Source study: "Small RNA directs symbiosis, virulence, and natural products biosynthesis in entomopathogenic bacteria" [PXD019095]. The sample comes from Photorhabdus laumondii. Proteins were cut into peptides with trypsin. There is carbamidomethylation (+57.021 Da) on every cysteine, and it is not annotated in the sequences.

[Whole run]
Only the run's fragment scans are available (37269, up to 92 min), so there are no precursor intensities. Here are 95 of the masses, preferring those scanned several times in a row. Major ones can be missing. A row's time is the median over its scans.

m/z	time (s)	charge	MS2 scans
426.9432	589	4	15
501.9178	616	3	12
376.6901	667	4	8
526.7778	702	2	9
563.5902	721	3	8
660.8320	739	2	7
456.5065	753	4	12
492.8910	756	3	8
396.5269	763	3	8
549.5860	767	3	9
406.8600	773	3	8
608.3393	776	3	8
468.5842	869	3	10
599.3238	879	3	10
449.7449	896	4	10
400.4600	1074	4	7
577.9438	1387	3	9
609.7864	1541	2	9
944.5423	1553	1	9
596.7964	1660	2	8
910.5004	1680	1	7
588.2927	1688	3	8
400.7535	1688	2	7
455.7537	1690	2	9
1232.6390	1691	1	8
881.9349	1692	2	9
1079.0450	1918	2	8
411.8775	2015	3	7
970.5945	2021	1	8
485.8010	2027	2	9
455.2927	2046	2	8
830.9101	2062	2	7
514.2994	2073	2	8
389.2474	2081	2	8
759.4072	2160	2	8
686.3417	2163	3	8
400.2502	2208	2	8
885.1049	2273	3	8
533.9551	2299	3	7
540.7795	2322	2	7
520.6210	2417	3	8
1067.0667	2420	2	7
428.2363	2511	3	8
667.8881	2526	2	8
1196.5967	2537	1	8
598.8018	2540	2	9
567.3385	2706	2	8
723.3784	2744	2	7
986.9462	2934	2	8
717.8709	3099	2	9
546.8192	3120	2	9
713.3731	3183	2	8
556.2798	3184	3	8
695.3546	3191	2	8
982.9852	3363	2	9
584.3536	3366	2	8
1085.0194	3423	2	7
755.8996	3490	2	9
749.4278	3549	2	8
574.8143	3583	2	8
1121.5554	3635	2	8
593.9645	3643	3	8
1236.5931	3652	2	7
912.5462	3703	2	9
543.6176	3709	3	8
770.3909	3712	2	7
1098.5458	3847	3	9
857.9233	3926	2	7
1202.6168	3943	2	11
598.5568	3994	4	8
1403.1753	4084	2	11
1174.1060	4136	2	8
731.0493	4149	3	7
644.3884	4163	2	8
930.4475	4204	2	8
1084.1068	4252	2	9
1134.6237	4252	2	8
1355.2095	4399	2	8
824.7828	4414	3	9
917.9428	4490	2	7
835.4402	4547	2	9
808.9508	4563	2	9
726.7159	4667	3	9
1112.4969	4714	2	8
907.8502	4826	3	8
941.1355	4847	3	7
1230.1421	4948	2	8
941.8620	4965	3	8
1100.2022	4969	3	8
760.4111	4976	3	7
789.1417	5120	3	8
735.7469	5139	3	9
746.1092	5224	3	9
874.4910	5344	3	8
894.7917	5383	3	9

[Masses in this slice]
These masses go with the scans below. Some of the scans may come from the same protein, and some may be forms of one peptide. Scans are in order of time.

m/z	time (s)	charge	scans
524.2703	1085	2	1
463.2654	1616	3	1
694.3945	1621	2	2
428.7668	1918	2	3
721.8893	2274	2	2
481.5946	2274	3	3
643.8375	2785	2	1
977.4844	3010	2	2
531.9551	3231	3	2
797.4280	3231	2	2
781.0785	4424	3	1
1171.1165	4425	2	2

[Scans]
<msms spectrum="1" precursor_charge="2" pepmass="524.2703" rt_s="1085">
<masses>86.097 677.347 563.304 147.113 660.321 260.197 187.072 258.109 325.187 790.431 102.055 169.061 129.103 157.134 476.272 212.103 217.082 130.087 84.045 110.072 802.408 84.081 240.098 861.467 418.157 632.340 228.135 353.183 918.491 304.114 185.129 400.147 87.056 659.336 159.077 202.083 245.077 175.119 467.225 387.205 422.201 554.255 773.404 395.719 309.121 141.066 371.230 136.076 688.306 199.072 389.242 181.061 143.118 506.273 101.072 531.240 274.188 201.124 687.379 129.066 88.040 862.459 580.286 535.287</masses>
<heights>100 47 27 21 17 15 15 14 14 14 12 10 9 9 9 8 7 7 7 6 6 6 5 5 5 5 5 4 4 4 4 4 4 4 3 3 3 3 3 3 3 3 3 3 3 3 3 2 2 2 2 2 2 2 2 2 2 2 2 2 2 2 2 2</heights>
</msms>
Candidates, best first: {"EGALNSSEIK": 0.99}
Assignments:
84.045  imm(E-18)
84.081  imm(K-17)
86.097  imm(L/I)
87.056  imm(N)
101.072  int(GA-28)
102.055  a1
129.066  int(GA)
129.103  y1-18
130.087  y1-17
147.113  y1
157.134  int(AL-28)
159.077  a2
169.061  b2-18
185.129  int(AL)
187.072  b2
199.072  int(SE-18)
202.083  int(NS)
217.082  int(SE)
228.135  int(LN)
240.098  b3-18
258.109  b3
260.197  y2
304.114  int(SSE)
353.183  b4-18
371.230  y3-18
387.205  y7-17^2+
389.242  y3
395.719  y7^2+
418.157  int(NSSE)
467.225  b5-18
476.272  y4
554.255  b6-18
563.304  y5
659.336  y6-18
660.321  y6-17
677.347  y6
773.404  y7-17
790.431  y7
861.467  y8
862.459  y8 isotope
918.491  y9

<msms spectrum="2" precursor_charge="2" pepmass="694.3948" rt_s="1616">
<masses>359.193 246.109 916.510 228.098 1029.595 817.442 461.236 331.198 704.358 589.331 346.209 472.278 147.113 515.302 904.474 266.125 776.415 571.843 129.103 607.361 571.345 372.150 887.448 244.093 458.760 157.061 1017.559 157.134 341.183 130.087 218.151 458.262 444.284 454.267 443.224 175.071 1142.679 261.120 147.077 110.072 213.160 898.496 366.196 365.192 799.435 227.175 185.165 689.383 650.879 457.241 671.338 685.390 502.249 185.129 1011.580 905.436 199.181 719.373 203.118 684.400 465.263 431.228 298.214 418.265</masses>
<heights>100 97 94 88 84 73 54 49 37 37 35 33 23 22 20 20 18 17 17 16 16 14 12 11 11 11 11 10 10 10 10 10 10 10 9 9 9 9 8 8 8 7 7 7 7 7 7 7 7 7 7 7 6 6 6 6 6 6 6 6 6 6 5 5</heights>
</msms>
Candidates, best first: {"SSAIIVLDKN[Deamidated]GAAK": 0.99}
Assignments:
129.103  y1-18
130.087  y1-17
147.077  a2
147.113  y1
157.061  b2-18
157.134  int(AI-28)
175.071  b2
185.129  int(AI)
185.165  int(IV-28)
199.181  int(II-28)
213.160  int(IV)
218.151  y2
227.175  int(II)
228.098  b3-18
244.093  int(N[Deamidated]GA)
246.109  b3
298.214  int(AII)
331.198  a4
341.183  b4-18
346.209  y4
359.193  b4
444.284  a5
454.267  b5-18
458.760  y9^2+
461.236  y5
472.278  b5
515.302  y10^2+
571.345  b6
571.843  y11^2+
589.331  y6
607.361  y12^2+
650.879  y13^2+
685.390  p-18^2+
704.358  y7
817.442  y8
898.496  y9-18
916.510  y9
1011.580  y10-18
1029.595  y10
1142.679  y11

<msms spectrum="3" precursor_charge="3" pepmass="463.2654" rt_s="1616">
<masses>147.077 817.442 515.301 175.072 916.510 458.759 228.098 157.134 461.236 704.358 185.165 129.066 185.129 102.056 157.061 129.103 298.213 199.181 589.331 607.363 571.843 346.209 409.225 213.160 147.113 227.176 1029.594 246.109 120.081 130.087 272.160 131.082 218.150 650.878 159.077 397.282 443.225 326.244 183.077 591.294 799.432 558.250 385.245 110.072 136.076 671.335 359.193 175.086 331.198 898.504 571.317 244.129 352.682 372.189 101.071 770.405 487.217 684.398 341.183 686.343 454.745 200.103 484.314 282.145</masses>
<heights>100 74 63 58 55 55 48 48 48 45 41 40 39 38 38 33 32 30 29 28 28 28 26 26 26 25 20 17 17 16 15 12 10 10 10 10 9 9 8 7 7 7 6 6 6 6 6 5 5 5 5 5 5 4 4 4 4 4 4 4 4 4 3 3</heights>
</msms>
Same neutral mass as scan 2, at another charge and at about the same time. Recurring here: scan 2's y8, y9, y9^2+, y10, y10^2+, y11^2+, y12^2+ and y13^2+.
Candidates, best first: {"SSAIIVLDKN[Deamidated]GAAK": 0.99}
Assignments:
101.071  int(GA-28)
129.066  int(GA)
129.103  y1-18
130.087  y1-17
131.082  int(SA-28)
147.077  a2
147.113  y1
157.061  b2-18
157.134  int(AI-28)
159.077  int(SA)
175.072  b2
185.129  int(AI)
185.165  int(IV-28)
199.181  int(II-28)
200.103  int(GAA)
213.160  int(IV)
218.150  y2
227.176  int(II)
228.098  b3-18
244.129  int(DK)
246.109  b3
272.160  y3-17
298.213  int(AII)
326.244  int(IIV)
331.198  a4
341.183  b4-18
346.209  y4
352.682  y7^2+
359.193  b4
372.189  int(KN[Deamidated]GA)
385.245  int(SAII)
397.282  int(AIIV)
409.225  y8^2+
458.759  y9^2+
461.236  y5
515.301  y10^2+
571.843  y11^2+
589.331  y6
607.363  y12^2+
650.878  y13^2+
686.343  y7-18
704.358  y7
817.442  y8
898.504  y9-18
916.510  y9
1029.594  y10

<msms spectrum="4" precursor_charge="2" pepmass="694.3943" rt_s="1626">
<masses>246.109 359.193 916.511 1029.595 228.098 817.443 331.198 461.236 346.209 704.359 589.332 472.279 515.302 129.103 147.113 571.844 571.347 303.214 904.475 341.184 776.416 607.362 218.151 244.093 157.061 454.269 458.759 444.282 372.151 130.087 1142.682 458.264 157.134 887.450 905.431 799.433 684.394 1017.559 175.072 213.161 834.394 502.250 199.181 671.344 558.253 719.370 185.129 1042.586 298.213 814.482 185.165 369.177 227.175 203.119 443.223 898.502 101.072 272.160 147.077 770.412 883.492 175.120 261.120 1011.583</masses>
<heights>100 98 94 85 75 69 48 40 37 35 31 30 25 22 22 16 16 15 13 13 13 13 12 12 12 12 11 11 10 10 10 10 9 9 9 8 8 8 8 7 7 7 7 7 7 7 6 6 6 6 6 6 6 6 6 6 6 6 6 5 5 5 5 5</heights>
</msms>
The same neutral mass as scan 3, in a different charge state and at about the same time. Recurring here: scan 3's y7, y8, y9, y9^2+, y10, y10^2+, y11^2+ and y12^2+.
Candidates, best first: {"SSAIIVLDKN[Deamidated]GAAK": 0.99}
Assignments:
129.103  y1-18
130.087  y1-17
147.077  a2
147.113  y1
157.061  b2-18
157.134  int(AI-28)
175.072  b2
185.129  int(AI)
185.165  int(IV-28)
199.181  int(II-28)
213.161  int(IV)
218.151  y2
227.175  int(II)
228.098  b3-18
244.093  int(N[Deamidated]GA)
246.109  b3
272.160  y3-17
298.213  int(AII)
331.198  a4
341.184  b4-18
346.209  y4
359.193  b4
444.282  a5
454.269  b5-18
458.759  y9^2+
461.236  y5
472.279  b5
515.302  y10^2+
571.347  b6
571.844  y11^2+
589.332  y6
607.362  y12^2+
704.359  y7
817.443  y8
898.502  y9-18
916.511  y9
1011.583  y10-18
1029.595  y10
1042.586  b10
1142.682  y11

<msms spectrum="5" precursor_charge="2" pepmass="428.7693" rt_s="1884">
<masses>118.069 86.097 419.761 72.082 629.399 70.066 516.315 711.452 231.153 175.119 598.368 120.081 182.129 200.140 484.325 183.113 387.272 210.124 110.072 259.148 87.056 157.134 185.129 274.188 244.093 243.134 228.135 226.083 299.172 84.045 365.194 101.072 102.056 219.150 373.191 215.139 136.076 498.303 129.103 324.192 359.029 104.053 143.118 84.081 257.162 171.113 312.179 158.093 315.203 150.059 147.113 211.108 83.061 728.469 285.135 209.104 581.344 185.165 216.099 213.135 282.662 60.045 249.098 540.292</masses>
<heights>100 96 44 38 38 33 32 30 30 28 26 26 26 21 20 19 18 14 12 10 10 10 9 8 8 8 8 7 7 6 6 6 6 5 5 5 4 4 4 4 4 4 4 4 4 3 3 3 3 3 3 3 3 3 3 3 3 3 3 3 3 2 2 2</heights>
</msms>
Candidates, best first: {"QVIELVR": 0.90}
Assignments:
72.082  imm(V)
84.045  imm(E-18)
86.097  imm(L/I)
101.072  a1
102.056  imm(E)
158.093  y1-17
175.119  y1
200.140  a2
210.124  b2-18
211.108  b2-17
215.139  int(IE-28)
228.135  b2
243.134  int(IE)
257.162  y2-17
274.188  y2
315.203  y5^2+
324.192  b3-17
387.272  y3
419.761  p-18^2+
498.303  y4-18
516.315  y4
629.399  y5
728.469  y6

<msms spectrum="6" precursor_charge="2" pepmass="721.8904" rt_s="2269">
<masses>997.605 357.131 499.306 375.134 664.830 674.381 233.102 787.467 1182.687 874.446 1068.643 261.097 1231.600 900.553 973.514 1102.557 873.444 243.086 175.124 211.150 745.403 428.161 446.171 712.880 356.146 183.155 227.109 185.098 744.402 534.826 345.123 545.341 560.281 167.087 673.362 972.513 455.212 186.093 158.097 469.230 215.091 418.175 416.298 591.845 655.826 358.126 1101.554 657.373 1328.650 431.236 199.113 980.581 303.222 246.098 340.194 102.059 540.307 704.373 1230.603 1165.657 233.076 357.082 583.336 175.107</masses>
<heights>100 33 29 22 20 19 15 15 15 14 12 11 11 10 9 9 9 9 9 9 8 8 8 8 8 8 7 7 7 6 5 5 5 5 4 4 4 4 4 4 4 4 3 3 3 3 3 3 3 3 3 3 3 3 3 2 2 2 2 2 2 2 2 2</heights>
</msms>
Candidates, best first: {"EMNAPLIEEIKR": 0.99}
Assignments:
375.134  b3
416.298  y3
418.175  a4
428.161  b4-18
446.171  b4
499.306  y8^2+
534.826  y9^2+
545.341  y4
583.336  y10-17^2+
591.845  y10^2+
657.373  y11^2+
674.381  y5
712.880  p-18^2+
787.467  y6
900.553  y7
980.581  y8-17
997.605  y8
1068.643  y9
1165.657  y10-17
1182.687  y10

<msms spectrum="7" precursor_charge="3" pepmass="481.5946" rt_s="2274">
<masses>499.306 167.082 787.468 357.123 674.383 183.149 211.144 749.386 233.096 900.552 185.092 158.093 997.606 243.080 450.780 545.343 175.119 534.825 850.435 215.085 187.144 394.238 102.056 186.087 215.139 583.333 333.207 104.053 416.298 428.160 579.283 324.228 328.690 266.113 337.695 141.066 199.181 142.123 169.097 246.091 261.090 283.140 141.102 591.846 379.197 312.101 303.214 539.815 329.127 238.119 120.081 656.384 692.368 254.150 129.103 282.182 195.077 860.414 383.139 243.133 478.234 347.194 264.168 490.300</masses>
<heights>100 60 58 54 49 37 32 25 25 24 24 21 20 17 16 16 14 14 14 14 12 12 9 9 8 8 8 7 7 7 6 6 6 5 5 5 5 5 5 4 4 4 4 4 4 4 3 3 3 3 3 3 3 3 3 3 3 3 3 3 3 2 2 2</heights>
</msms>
The same neutral mass as scan 6, at another charge and at about the same time. The peaks in common include scan 6's y4, y5, y6, y7, y8, y8^2+, y9^2+ and y10^2+.
Candidates, best first: {"EMNAPLIEEIKR": 0.99}
Assignments:
102.056  a1
104.053  imm(M)
141.102  int(AP-28)
158.093  y1-17
169.097  int(AP)
175.119  y1
183.149  int(PL-28)
186.087  int(NA)
211.144  int(PL)
215.139  int(IE-28)
233.096  a2
243.080  b2-18
243.133  int(IE)
246.091  int(MN)
261.090  b2
264.168  y4-18^2+
282.182  int(APL)
283.140  int(NAP)
303.214  y2
324.228  int(PLI)
328.690  y5-18^2+
337.695  y5^2+
357.123  b3-18
394.238  y6^2+
416.298  y3
428.160  b4-18
450.780  y7^2+
490.300  y8-18^2+
499.306  y8^2+
534.825  y9^2+
545.343  y4
583.333  y10-17^2+
591.846  y10^2+
674.383  y5
787.468  y6
900.552  y7
997.606  y8

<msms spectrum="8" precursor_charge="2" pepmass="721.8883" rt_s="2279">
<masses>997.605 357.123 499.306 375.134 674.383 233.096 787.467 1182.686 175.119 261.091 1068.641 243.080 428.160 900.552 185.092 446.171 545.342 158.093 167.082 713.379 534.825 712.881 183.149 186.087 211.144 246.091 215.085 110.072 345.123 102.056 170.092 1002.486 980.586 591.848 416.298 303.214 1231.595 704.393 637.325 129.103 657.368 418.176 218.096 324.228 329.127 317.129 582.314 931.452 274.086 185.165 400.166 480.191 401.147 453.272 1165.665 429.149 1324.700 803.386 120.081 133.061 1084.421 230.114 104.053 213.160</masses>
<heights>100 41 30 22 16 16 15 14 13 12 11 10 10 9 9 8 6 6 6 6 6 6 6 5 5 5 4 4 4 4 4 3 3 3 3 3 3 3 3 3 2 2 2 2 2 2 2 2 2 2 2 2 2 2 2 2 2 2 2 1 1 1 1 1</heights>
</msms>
The same neutral mass as scan 7, at another charge and at about the same time. The peaks in common include scan 7's y4, y5, y6, y7, y8, y8^2+, y9^2+ and y10^2+.
Candidates, best first: {"EMNAPLIEEIKR": 0.99}
Assignments:
102.056  a1
104.053  imm(M)
158.093  y1-17
175.119  y1
183.149  int(PL-28)
186.087  int(NA)
211.144  int(PL)
218.096  int(MN-28)
233.096  a2
243.080  b2-18
246.091  int(MN)
261.091  b2
303.214  y2
317.129  int(MNA)
324.228  int(PLI)
357.123  b3-18
375.134  b3
416.298  y3
418.176  a4
428.160  b4-18
429.149  b4-17
446.171  b4
453.272  int(PLIE)
499.306  y8^2+
534.825  y9^2+
545.342  y4
582.314  int(PLIEE)
591.848  y10^2+
657.368  y11^2+
674.383  y5
712.881  p-18^2+
713.379  p-17^2+
787.467  y6
900.552  y7
980.586  y8-17
997.605  y8
1068.641  y9
1165.665  y10-17
1182.686  y10

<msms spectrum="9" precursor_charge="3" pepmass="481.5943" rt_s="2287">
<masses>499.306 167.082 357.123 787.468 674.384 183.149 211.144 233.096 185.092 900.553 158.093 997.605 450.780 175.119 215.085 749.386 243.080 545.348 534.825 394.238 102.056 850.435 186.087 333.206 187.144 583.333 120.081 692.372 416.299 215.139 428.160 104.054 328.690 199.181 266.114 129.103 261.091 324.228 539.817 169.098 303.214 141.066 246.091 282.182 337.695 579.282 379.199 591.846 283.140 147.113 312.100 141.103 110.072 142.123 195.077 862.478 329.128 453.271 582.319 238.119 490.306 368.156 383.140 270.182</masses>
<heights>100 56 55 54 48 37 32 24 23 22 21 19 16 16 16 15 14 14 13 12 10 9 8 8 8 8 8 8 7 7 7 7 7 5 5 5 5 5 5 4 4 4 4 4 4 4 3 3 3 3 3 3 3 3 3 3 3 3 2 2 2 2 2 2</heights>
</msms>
The same precursor as scan 7 and at about the same time. Shared peaks include scan 7's y6, y6^2+, y7, y7^2+, y8, y8^2+, y9^2+ and y10^2+.
Candidates, best first: {"EMNAPLIEEIKR": 0.99}
Assignments:
102.056  a1
104.054  imm(M)
141.103  int(AP-28)
158.093  y1-17
169.098  int(AP)
175.119  y1
183.149  int(PL-28)
186.087  int(NA)
211.144  int(PL)
233.096  a2
243.080  b2-18
246.091  int(MN)
261.091  b2
282.182  int(APL)
283.140  int(NAP)
303.214  y2
324.228  int(PLI)
328.690  y5-18^2+
337.695  y5^2+
357.123  b3-18
394.238  y6^2+
416.299  y3
428.160  b4-18
450.780  y7^2+
453.271  int(PLIE)
490.306  y8-18^2+
499.306  y8^2+
534.825  y9^2+
582.319  int(PLIEE)
583.333  y10-17^2+
591.846  y10^2+
674.384  y5
787.468  y6
900.553  y7
997.605  y8

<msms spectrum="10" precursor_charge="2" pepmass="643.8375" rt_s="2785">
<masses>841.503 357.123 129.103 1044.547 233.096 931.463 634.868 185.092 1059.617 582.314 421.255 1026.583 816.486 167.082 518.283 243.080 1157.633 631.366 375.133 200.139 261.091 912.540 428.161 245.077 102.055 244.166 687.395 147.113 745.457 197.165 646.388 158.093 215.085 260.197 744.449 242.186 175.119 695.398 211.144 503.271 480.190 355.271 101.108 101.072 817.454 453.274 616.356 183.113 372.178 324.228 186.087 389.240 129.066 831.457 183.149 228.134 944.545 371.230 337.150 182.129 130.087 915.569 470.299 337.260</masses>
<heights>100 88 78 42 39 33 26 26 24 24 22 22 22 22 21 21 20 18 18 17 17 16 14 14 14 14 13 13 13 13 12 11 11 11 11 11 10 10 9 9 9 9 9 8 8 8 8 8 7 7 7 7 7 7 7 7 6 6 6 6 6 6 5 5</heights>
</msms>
Compared with scan 9, this peptide measures about 156.10 Da lighter. Recurring here: that scan's b2. Moved by the same mass: scan 9's y2 to 147.113 (y1 here), y3 to 260.197 (y2 here), y5 to 518.283 (y4 here), y6 to 631.366 (y5 here), y7 to 744.449 (y6 here).
Candidates, best first: {"EMNAPLIEEIK": 0.99}
Assignments:
101.108  imm(K)
102.055  a1
129.103  y1-18
130.087  y1-17
147.113  y1
158.093  int(NA-28)
183.149  int(PL-28)
186.087  int(NA)
211.144  int(PL)
233.096  a2
243.080  b2-18
260.197  y2
261.091  b2
324.228  int(PLI)
357.123  b3-18
371.230  y3-18
372.178  int(IEE)
375.133  b3
389.240  y3
421.255  y7^2+
428.161  b4-18
453.274  int(PLIE)
518.283  y4
582.314  int(PLIEE)
631.366  y5
695.398  int(PLIEEI)
744.449  y6
841.503  y7
912.540  y8
1026.583  y9
1157.633  y10
Likely interfering peptide: KLIDEAIAWAR/2 at m/z 643.37, with y1 175.119, b2 242.186, b3 355.271, b4 470.299, y4 503.271, y5 616.356, y6 687.395, y8 931.463, y9 1044.547

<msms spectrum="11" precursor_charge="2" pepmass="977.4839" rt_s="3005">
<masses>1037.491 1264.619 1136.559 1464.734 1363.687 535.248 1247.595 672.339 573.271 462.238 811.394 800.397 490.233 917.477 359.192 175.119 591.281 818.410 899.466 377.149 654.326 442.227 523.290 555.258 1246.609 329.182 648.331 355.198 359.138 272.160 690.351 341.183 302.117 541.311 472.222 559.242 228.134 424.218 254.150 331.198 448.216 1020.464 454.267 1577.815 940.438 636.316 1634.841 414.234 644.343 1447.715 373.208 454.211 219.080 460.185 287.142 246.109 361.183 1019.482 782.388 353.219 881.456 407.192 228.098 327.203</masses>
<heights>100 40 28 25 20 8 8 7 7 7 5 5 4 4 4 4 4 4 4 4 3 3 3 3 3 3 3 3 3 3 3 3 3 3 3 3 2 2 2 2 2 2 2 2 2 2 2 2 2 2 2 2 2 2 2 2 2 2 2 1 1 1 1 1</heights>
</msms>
Candidates, best first: {"MSTGLTVQVPEYISSGER": 0.99}
Assignments:
175.119  y1
219.080  b2
228.098  int(STG-18)
228.134  int(VQ)
246.109  int(STG)
254.150  int(TGL-18)
272.160  int(TGL)
302.117  b3-18
327.203  int(VQV)
329.182  int(TVQ)
359.138  b4-18
359.192  int(STGL)
361.183  y3
373.208  int(TGLT)
377.149  b4
448.216  y4
462.238  a5
472.222  b5-18
490.233  b5
535.248  y5
573.271  b6-18
591.281  b6
648.331  y6
672.339  b7-18
690.351  b7
800.397  b8-18
811.394  y7
818.410  b8
899.466  b9-18
917.477  b9
940.438  y8
1019.482  y9-18
1020.464  y9-17
1037.491  y9
1136.559  y10
1246.609  y11-18
1247.595  y11-17
1264.619  y11
1363.687  y12
1447.715  y13-17
1464.734  y13
1577.815  y14
1634.841  y15

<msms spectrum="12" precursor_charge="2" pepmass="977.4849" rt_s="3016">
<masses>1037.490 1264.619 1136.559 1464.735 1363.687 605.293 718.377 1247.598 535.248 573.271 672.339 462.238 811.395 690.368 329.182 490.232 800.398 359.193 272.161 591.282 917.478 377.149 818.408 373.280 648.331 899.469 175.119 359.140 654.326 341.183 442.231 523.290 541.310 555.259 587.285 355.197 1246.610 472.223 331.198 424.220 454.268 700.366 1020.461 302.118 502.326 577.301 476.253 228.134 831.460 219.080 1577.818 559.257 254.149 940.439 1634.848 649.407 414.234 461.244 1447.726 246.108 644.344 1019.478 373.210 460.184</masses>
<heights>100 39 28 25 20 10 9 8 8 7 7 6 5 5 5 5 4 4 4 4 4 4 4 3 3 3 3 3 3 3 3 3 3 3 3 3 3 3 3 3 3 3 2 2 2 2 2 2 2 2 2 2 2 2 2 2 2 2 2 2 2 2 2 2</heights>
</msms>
Same precursor as scan 11 and at about the same time. The peaks in common include that scan's y8, y9, y10, y11, y12, y13, y14 and y15.
Candidates, best first: {"MSTGLTVQVPEYISSGER": 0.99}
Assignments:
175.119  y1
219.080  b2
228.134  int(VQ)
246.108  int(STG)
254.149  int(TGL-18)
272.161  int(TGL)
302.118  b3-18
329.182  int(TVQ)
359.140  b4-18
359.193  int(STGL)
373.210  int(TGLT)
377.149  b4
462.238  a5
472.223  b5-18
490.232  b5
535.248  y5
573.271  b6-18
591.282  b6
648.331  y6
672.339  b7-18
800.398  b8-18
811.395  y7
818.408  b8
899.469  b9-18
917.478  b9
940.439  y8
1019.478  y9-18
1020.461  y9-17
1037.490  y9
1136.559  y10
1246.610  y11-18
1247.598  y11-17
1264.619  y11
1363.687  y12
1464.735  y13
1577.818  y14
1634.848  y15

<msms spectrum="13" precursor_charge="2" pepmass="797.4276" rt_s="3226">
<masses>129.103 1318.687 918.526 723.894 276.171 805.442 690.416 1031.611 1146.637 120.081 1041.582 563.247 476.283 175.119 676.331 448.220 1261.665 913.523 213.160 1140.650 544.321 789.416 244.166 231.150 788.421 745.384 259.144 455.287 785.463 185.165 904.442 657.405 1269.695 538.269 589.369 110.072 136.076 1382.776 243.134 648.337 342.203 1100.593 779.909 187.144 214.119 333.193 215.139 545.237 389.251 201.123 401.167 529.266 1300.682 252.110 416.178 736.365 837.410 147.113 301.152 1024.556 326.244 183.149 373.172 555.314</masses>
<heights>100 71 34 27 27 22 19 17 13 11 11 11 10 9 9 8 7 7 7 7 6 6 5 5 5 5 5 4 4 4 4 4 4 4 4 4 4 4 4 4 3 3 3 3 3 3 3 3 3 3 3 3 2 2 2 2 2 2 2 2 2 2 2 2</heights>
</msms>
Candidates, best first: {"FKGDDILDTISLTR": 0.99}
Assignments:
120.081  imm(F)
175.119  y1
187.144  int(TI-28)
201.123  int(IS)
215.139  int(TI)
259.144  b2-17
276.171  b2
301.152  int(KGD)
333.193  b3
342.203  int(DIL)
389.251  y3
401.167  int(GDDI)
416.178  int(KGDD)
448.220  b4
476.283  y4
545.237  b5-18
563.247  b5
589.369  y5
648.337  a6
676.331  b6
690.416  y6
723.894  y13^2+
788.421  p-18^2+
789.416  b7
805.442  y7
904.442  b8
918.526  y8
1031.611  y9
1146.637  y10
1261.665  y11
1300.682  b12-18
1318.687  b12
Likely interfering peptide: LVLEVQQQLGGGVVR/2 at m/z 797.97, with b2 213.160, b3 326.244, b4 455.287, y6 544.321, y7 657.405, y8 785.463, y9 913.523, y10 1041.582, y11 1140.650, y12 1269.695, y13 1382.776

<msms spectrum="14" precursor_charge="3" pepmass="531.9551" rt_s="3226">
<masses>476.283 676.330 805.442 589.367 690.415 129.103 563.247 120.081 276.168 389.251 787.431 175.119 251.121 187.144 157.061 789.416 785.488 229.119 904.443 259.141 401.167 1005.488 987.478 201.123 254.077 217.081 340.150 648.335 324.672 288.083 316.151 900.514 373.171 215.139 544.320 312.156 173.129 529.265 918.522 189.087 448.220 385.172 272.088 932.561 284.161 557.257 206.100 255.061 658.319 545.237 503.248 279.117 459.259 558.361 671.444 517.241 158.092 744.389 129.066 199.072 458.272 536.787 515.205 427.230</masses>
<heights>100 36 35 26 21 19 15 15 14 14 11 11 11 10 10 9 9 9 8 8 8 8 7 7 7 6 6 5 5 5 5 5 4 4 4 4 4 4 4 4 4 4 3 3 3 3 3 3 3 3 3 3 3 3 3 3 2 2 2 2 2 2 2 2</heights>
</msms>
The same neutral mass as scan 13, at another charge and at about the same time. The peaks in common include scan 13's b8, y1, y3, y4, y5, y6, y7 and y8.
Candidates, best first: {"FKGDDILDTISLTR": 0.98}
Assignments:
120.081  imm(F)
158.092  y1-17
173.129  int(IS-28)
175.119  y1
187.144  int(TI-28)
189.087  int(DT-28)
199.072  int(DT-18)
201.123  int(IS)
215.139  int(TI)
217.081  int(DT)
229.119  int(DI)
276.168  b2
288.083  int(GDD)
389.251  y3
401.167  int(GDDI)
448.220  b4
458.272  y4-18
459.259  y4-17
476.283  y4
503.248  b9^2+
545.237  b5-18
563.247  b5
589.367  y5
648.335  a6
658.319  b6-18
676.330  b6
690.415  y6
787.431  y7-18
789.416  b7
805.442  y7
900.514  y8-18
904.443  b8
918.522  y8
987.478  b9-18
1005.488  b9

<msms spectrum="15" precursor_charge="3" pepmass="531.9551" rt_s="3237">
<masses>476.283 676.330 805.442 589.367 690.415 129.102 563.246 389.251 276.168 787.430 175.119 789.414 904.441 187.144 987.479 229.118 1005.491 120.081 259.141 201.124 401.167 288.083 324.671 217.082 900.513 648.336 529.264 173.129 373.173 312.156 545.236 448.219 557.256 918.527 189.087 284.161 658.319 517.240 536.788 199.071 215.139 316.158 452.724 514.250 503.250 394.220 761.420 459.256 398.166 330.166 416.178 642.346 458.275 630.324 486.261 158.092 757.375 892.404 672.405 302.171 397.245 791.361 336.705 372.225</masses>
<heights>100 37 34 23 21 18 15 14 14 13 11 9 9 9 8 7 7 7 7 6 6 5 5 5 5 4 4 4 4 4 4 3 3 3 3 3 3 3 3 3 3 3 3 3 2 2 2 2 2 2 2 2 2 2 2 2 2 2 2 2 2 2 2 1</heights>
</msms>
Same precursor as scan 14 and at about the same time. Recurring here: scan 14's b9^2+, y1, y3, y4, y5, y6, y7 and y8.
Candidates, best first: {"FKGDDILDTISLTR": 0.98}
Assignments:
120.081  imm(F)
158.092  y1-17
173.129  int(IS-28)
175.119  y1
187.144  int(TI-28)
189.087  int(DT-28)
199.071  int(DT-18)
201.124  int(IS)
215.139  int(TI)
217.082  int(DT)
229.118  int(DI)
276.168  b2
284.161  int(TIS-18)
288.083  int(GDD)
302.171  int(TIS)
312.156  int(LDT-18)
330.166  int(LDT)
336.705  y6-18^2+
372.225  y3-17
389.251  y3
394.220  y7-18^2+
401.167  int(GDDI)
416.178  int(KGDD)
448.219  b4
452.724  b8^2+
458.275  y4-18
459.256  y4-17
476.283  y4
503.250  b9^2+
545.236  b5-18
563.246  b5
589.367  y5
648.336  a6
658.319  b6-18
672.405  y6-18
676.330  b6
690.415  y6
761.420  a7
787.430  y7-18
789.414  b7
805.442  y7
900.513  y8-18
904.441  b8
918.527  y8
987.479  b9-18
1005.491  b9

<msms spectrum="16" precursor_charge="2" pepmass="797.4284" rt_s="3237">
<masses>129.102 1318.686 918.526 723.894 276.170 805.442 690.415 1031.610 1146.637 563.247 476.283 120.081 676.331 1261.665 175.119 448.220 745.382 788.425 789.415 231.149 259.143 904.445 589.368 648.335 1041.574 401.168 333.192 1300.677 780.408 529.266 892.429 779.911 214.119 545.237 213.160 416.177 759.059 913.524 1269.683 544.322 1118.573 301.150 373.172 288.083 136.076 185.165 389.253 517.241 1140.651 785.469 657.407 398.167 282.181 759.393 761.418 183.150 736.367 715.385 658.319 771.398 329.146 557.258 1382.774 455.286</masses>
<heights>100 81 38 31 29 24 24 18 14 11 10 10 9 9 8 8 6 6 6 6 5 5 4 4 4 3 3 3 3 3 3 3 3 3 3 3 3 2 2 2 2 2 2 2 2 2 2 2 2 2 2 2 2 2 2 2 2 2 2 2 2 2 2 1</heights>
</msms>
The same neutral mass as scan 14, in a different charge state and at about the same time. Recurring here: that scan's b8, y1, y3, y4, y5, y6, y7 and y8.
Candidates, best first: {"FKGDDILDTISLTR": 0.99}
Assignments:
120.081  imm(F)
175.119  y1
259.143  b2-17
276.170  b2
288.083  int(GDD)
301.150  int(KGD)
333.192  b3
389.253  y3
401.168  int(GDDI)
416.177  int(KGDD)
448.220  b4
476.283  y4
545.237  b5-18
563.247  b5
589.368  y5
648.335  a6
658.319  b6-18
676.331  b6
690.415  y6
715.385  y13-17^2+
723.894  y13^2+
761.418  a7
771.398  b7-18
788.425  p-18^2+
789.415  b7
805.442  y7
904.445  b8
918.526  y8
1031.610  y9
1118.573  b10
1146.637  y10
1261.665  y11
1300.677  b12-18
1318.686  b12
Likely interfering peptide: LVLEVQQQLGGGVVR/2 at m/z 797.97, with b2 213.160, b4 455.286, y6 544.322, y7 657.407, y8 785.469, y9 913.524, y10 1041.574, y11 1140.651, y12 1269.683, y13 1382.774

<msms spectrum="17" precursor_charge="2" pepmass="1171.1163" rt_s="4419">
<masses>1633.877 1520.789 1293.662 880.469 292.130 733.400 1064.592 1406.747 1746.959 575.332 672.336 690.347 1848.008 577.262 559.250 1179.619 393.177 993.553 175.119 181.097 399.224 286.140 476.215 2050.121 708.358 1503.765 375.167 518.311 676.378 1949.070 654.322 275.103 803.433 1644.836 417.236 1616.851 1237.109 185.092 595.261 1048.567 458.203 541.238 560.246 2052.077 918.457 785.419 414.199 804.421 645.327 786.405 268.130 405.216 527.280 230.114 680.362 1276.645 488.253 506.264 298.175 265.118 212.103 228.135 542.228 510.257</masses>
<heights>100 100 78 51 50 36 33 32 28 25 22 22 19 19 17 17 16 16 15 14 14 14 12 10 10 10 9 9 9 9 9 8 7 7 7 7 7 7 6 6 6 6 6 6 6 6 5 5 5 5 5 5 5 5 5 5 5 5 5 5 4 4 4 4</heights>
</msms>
Candidates, best first: {"YQTTTIININDAIFGTGPFVR": 0.99}
Assignments:
175.119  y1
212.103  int(QT-18)
228.135  int(IN)
230.114  int(QT)
275.103  b2-17
292.130  b2
375.167  b3-18
393.177  b3
414.199  int(INDA)
417.236  int(TTTI)
476.215  b4-18
518.311  y4
575.332  y5
577.262  b5-18
676.378  y6
680.362  a6
690.347  b6-18
708.358  b6
733.400  y7
803.433  b7-18
804.421  b7-17
880.469  y8
918.457  b8-17
993.553  y9
1048.567  b9
1064.592  y10
1179.619  y11
1276.645  y12-17
1293.662  y12
1406.747  y13
1503.765  y14-17
1520.789  y14
1616.851  y15-17
1633.877  y15
1746.959  y16
1848.008  y17
1949.070  y18

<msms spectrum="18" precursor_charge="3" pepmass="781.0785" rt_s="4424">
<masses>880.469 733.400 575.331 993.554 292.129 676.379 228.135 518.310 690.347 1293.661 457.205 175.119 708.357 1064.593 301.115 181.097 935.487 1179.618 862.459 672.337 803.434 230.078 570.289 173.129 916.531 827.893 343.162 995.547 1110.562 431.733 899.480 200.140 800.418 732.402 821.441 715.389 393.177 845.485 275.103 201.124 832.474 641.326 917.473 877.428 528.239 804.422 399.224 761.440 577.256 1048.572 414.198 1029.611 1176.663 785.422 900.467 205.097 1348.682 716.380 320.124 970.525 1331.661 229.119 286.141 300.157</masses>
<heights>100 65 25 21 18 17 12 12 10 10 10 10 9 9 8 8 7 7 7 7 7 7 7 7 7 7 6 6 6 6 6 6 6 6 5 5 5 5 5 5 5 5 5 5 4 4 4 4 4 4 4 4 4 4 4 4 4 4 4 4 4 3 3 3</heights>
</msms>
Same neutral mass as scan 17, in a different charge state and at about the same time. The peaks in common include that scan's y5, y6, y7, y8, y9, y10, y11 and y12.
Candidates, best first: {"YQTTTIININDAIFGTGPFVR": 0.99}
Assignments:
175.119  y1
200.140  int(IN-28)
205.097  int(FG)
228.135  int(IN)
230.078  int(ND)
275.103  b2-17
292.129  b2
300.157  int(DAI)
301.115  int(NDA)
343.162  int(IND)
393.177  b3
414.198  int(INDA)
431.733  y8-18^2+
457.205  int(NIND)
518.310  y4
575.331  y5
676.379  y6
690.347  b6-18
708.357  b6
715.389  y7-18
716.380  y7-17
733.400  y7
803.434  b7-18
804.422  b7-17
821.441  b7
862.459  y8-18
880.469  y8
917.473  b8-18
935.487  b8
993.554  y9
1048.572  b9
1064.593  y10
1179.618  y11
1293.661  y12
1331.661  b12-17
1348.682  b12

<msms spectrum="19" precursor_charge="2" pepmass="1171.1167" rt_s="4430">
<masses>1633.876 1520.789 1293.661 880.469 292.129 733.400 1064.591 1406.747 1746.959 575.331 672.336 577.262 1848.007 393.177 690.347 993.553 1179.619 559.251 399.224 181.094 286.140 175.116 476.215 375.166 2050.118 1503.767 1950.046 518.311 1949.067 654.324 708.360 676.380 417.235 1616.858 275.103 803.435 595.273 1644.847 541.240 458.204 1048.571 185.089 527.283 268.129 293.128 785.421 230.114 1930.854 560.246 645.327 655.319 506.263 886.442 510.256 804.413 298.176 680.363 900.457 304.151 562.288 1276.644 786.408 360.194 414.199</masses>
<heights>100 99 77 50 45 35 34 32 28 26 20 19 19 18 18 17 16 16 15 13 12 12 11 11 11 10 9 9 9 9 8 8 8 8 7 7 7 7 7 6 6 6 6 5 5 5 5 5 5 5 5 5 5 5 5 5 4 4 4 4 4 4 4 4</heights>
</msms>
The same precursor as scan 17 and at about the same time. Recurring here: scan 17's y11, y12, y13, y14, y15, y16, y17 and y18.
Candidates, best first: {"YQTTTIININDAIFGTGPFVR": 0.99}
Assignments:
230.114  int(QT)
275.103  b2-17
286.140  int(TTT-18)
292.129  b2
293.128  b2 isotope
304.151  int(TTT)
375.166  b3-18
393.177  b3
414.199  int(INDA)
417.235  int(TTTI)
476.215  b4-18
518.311  y4
575.331  y5
577.262  b5-18
595.273  b5
676.380  y6
680.363  a6
690.347  b6-18
708.360  b6
733.400  y7
803.435  b7-18
804.413  b7-17
880.469  y8
993.553  y9
1048.571  b9
1064.591  y10
1179.619  y11
1276.644  y12-17
1293.661  y12
1406.747  y13
1503.767  y14-17
1520.789  y14
1616.858  y15-17
1633.876  y15
1746.959  y16
1848.007  y17
1949.067  y18
1950.046  y18 isotope
2050.118  y19

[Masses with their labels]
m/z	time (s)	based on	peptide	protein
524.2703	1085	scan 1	EGALNSSEIK	YtfJ family protein (A0A6L9JQ48)
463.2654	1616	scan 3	SSAIIVLDKN[Deamidated]GAAK	YtfJ family protein (A0A6L9JQ48)
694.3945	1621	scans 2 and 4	SSAIIVLDKN[Deamidated]GAAK	YtfJ family protein (A0A6L9JQ48)
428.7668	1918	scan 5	QVIELVR	YtfJ family protein (A0A6L9JQ48)
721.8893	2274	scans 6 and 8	EMNAPLIEEIKR	YtfJ family protein (A0A6L9JQ48)
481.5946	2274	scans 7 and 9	EMNAPLIEEIKR	YtfJ family protein (A0A6L9JQ48)
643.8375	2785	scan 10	EMNAPLIEEIK	YtfJ family protein (A0A6L9JQ48)
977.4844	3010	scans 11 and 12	MSTGLTVQVPEYISSGER	plu2861
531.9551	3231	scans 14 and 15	FKGDDILDTISLTR	plu2861
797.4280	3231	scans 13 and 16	FKGDDILDTISLTR	plu2861
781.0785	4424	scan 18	YQTTTIININDAIFGTGPFVR	YtfJ family protein (A0A6L9JQ48)
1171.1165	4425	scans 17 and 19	YQTTTIININDAIFGTGPFVR	YtfJ family protein (A0A6L9JQ48)

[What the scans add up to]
- Scans 1, 2, 3, 4, 5, 6, 7, 8, 9, 10, 17, 18 and 19: 6 peptides of YtfJ family protein (GPY51_13535, A0A6L9JQ48). These scans cover residues 75-86, 94-114, 147-160 and 164-180 of its 184 residues.
- Scans 11, 12, 13, 14, 15 and 16: 2 peptides of Elongation factor P-like protein (plu2861, Q7N360). These scans cover residues 56-69 and 158-175 of its 190 residues.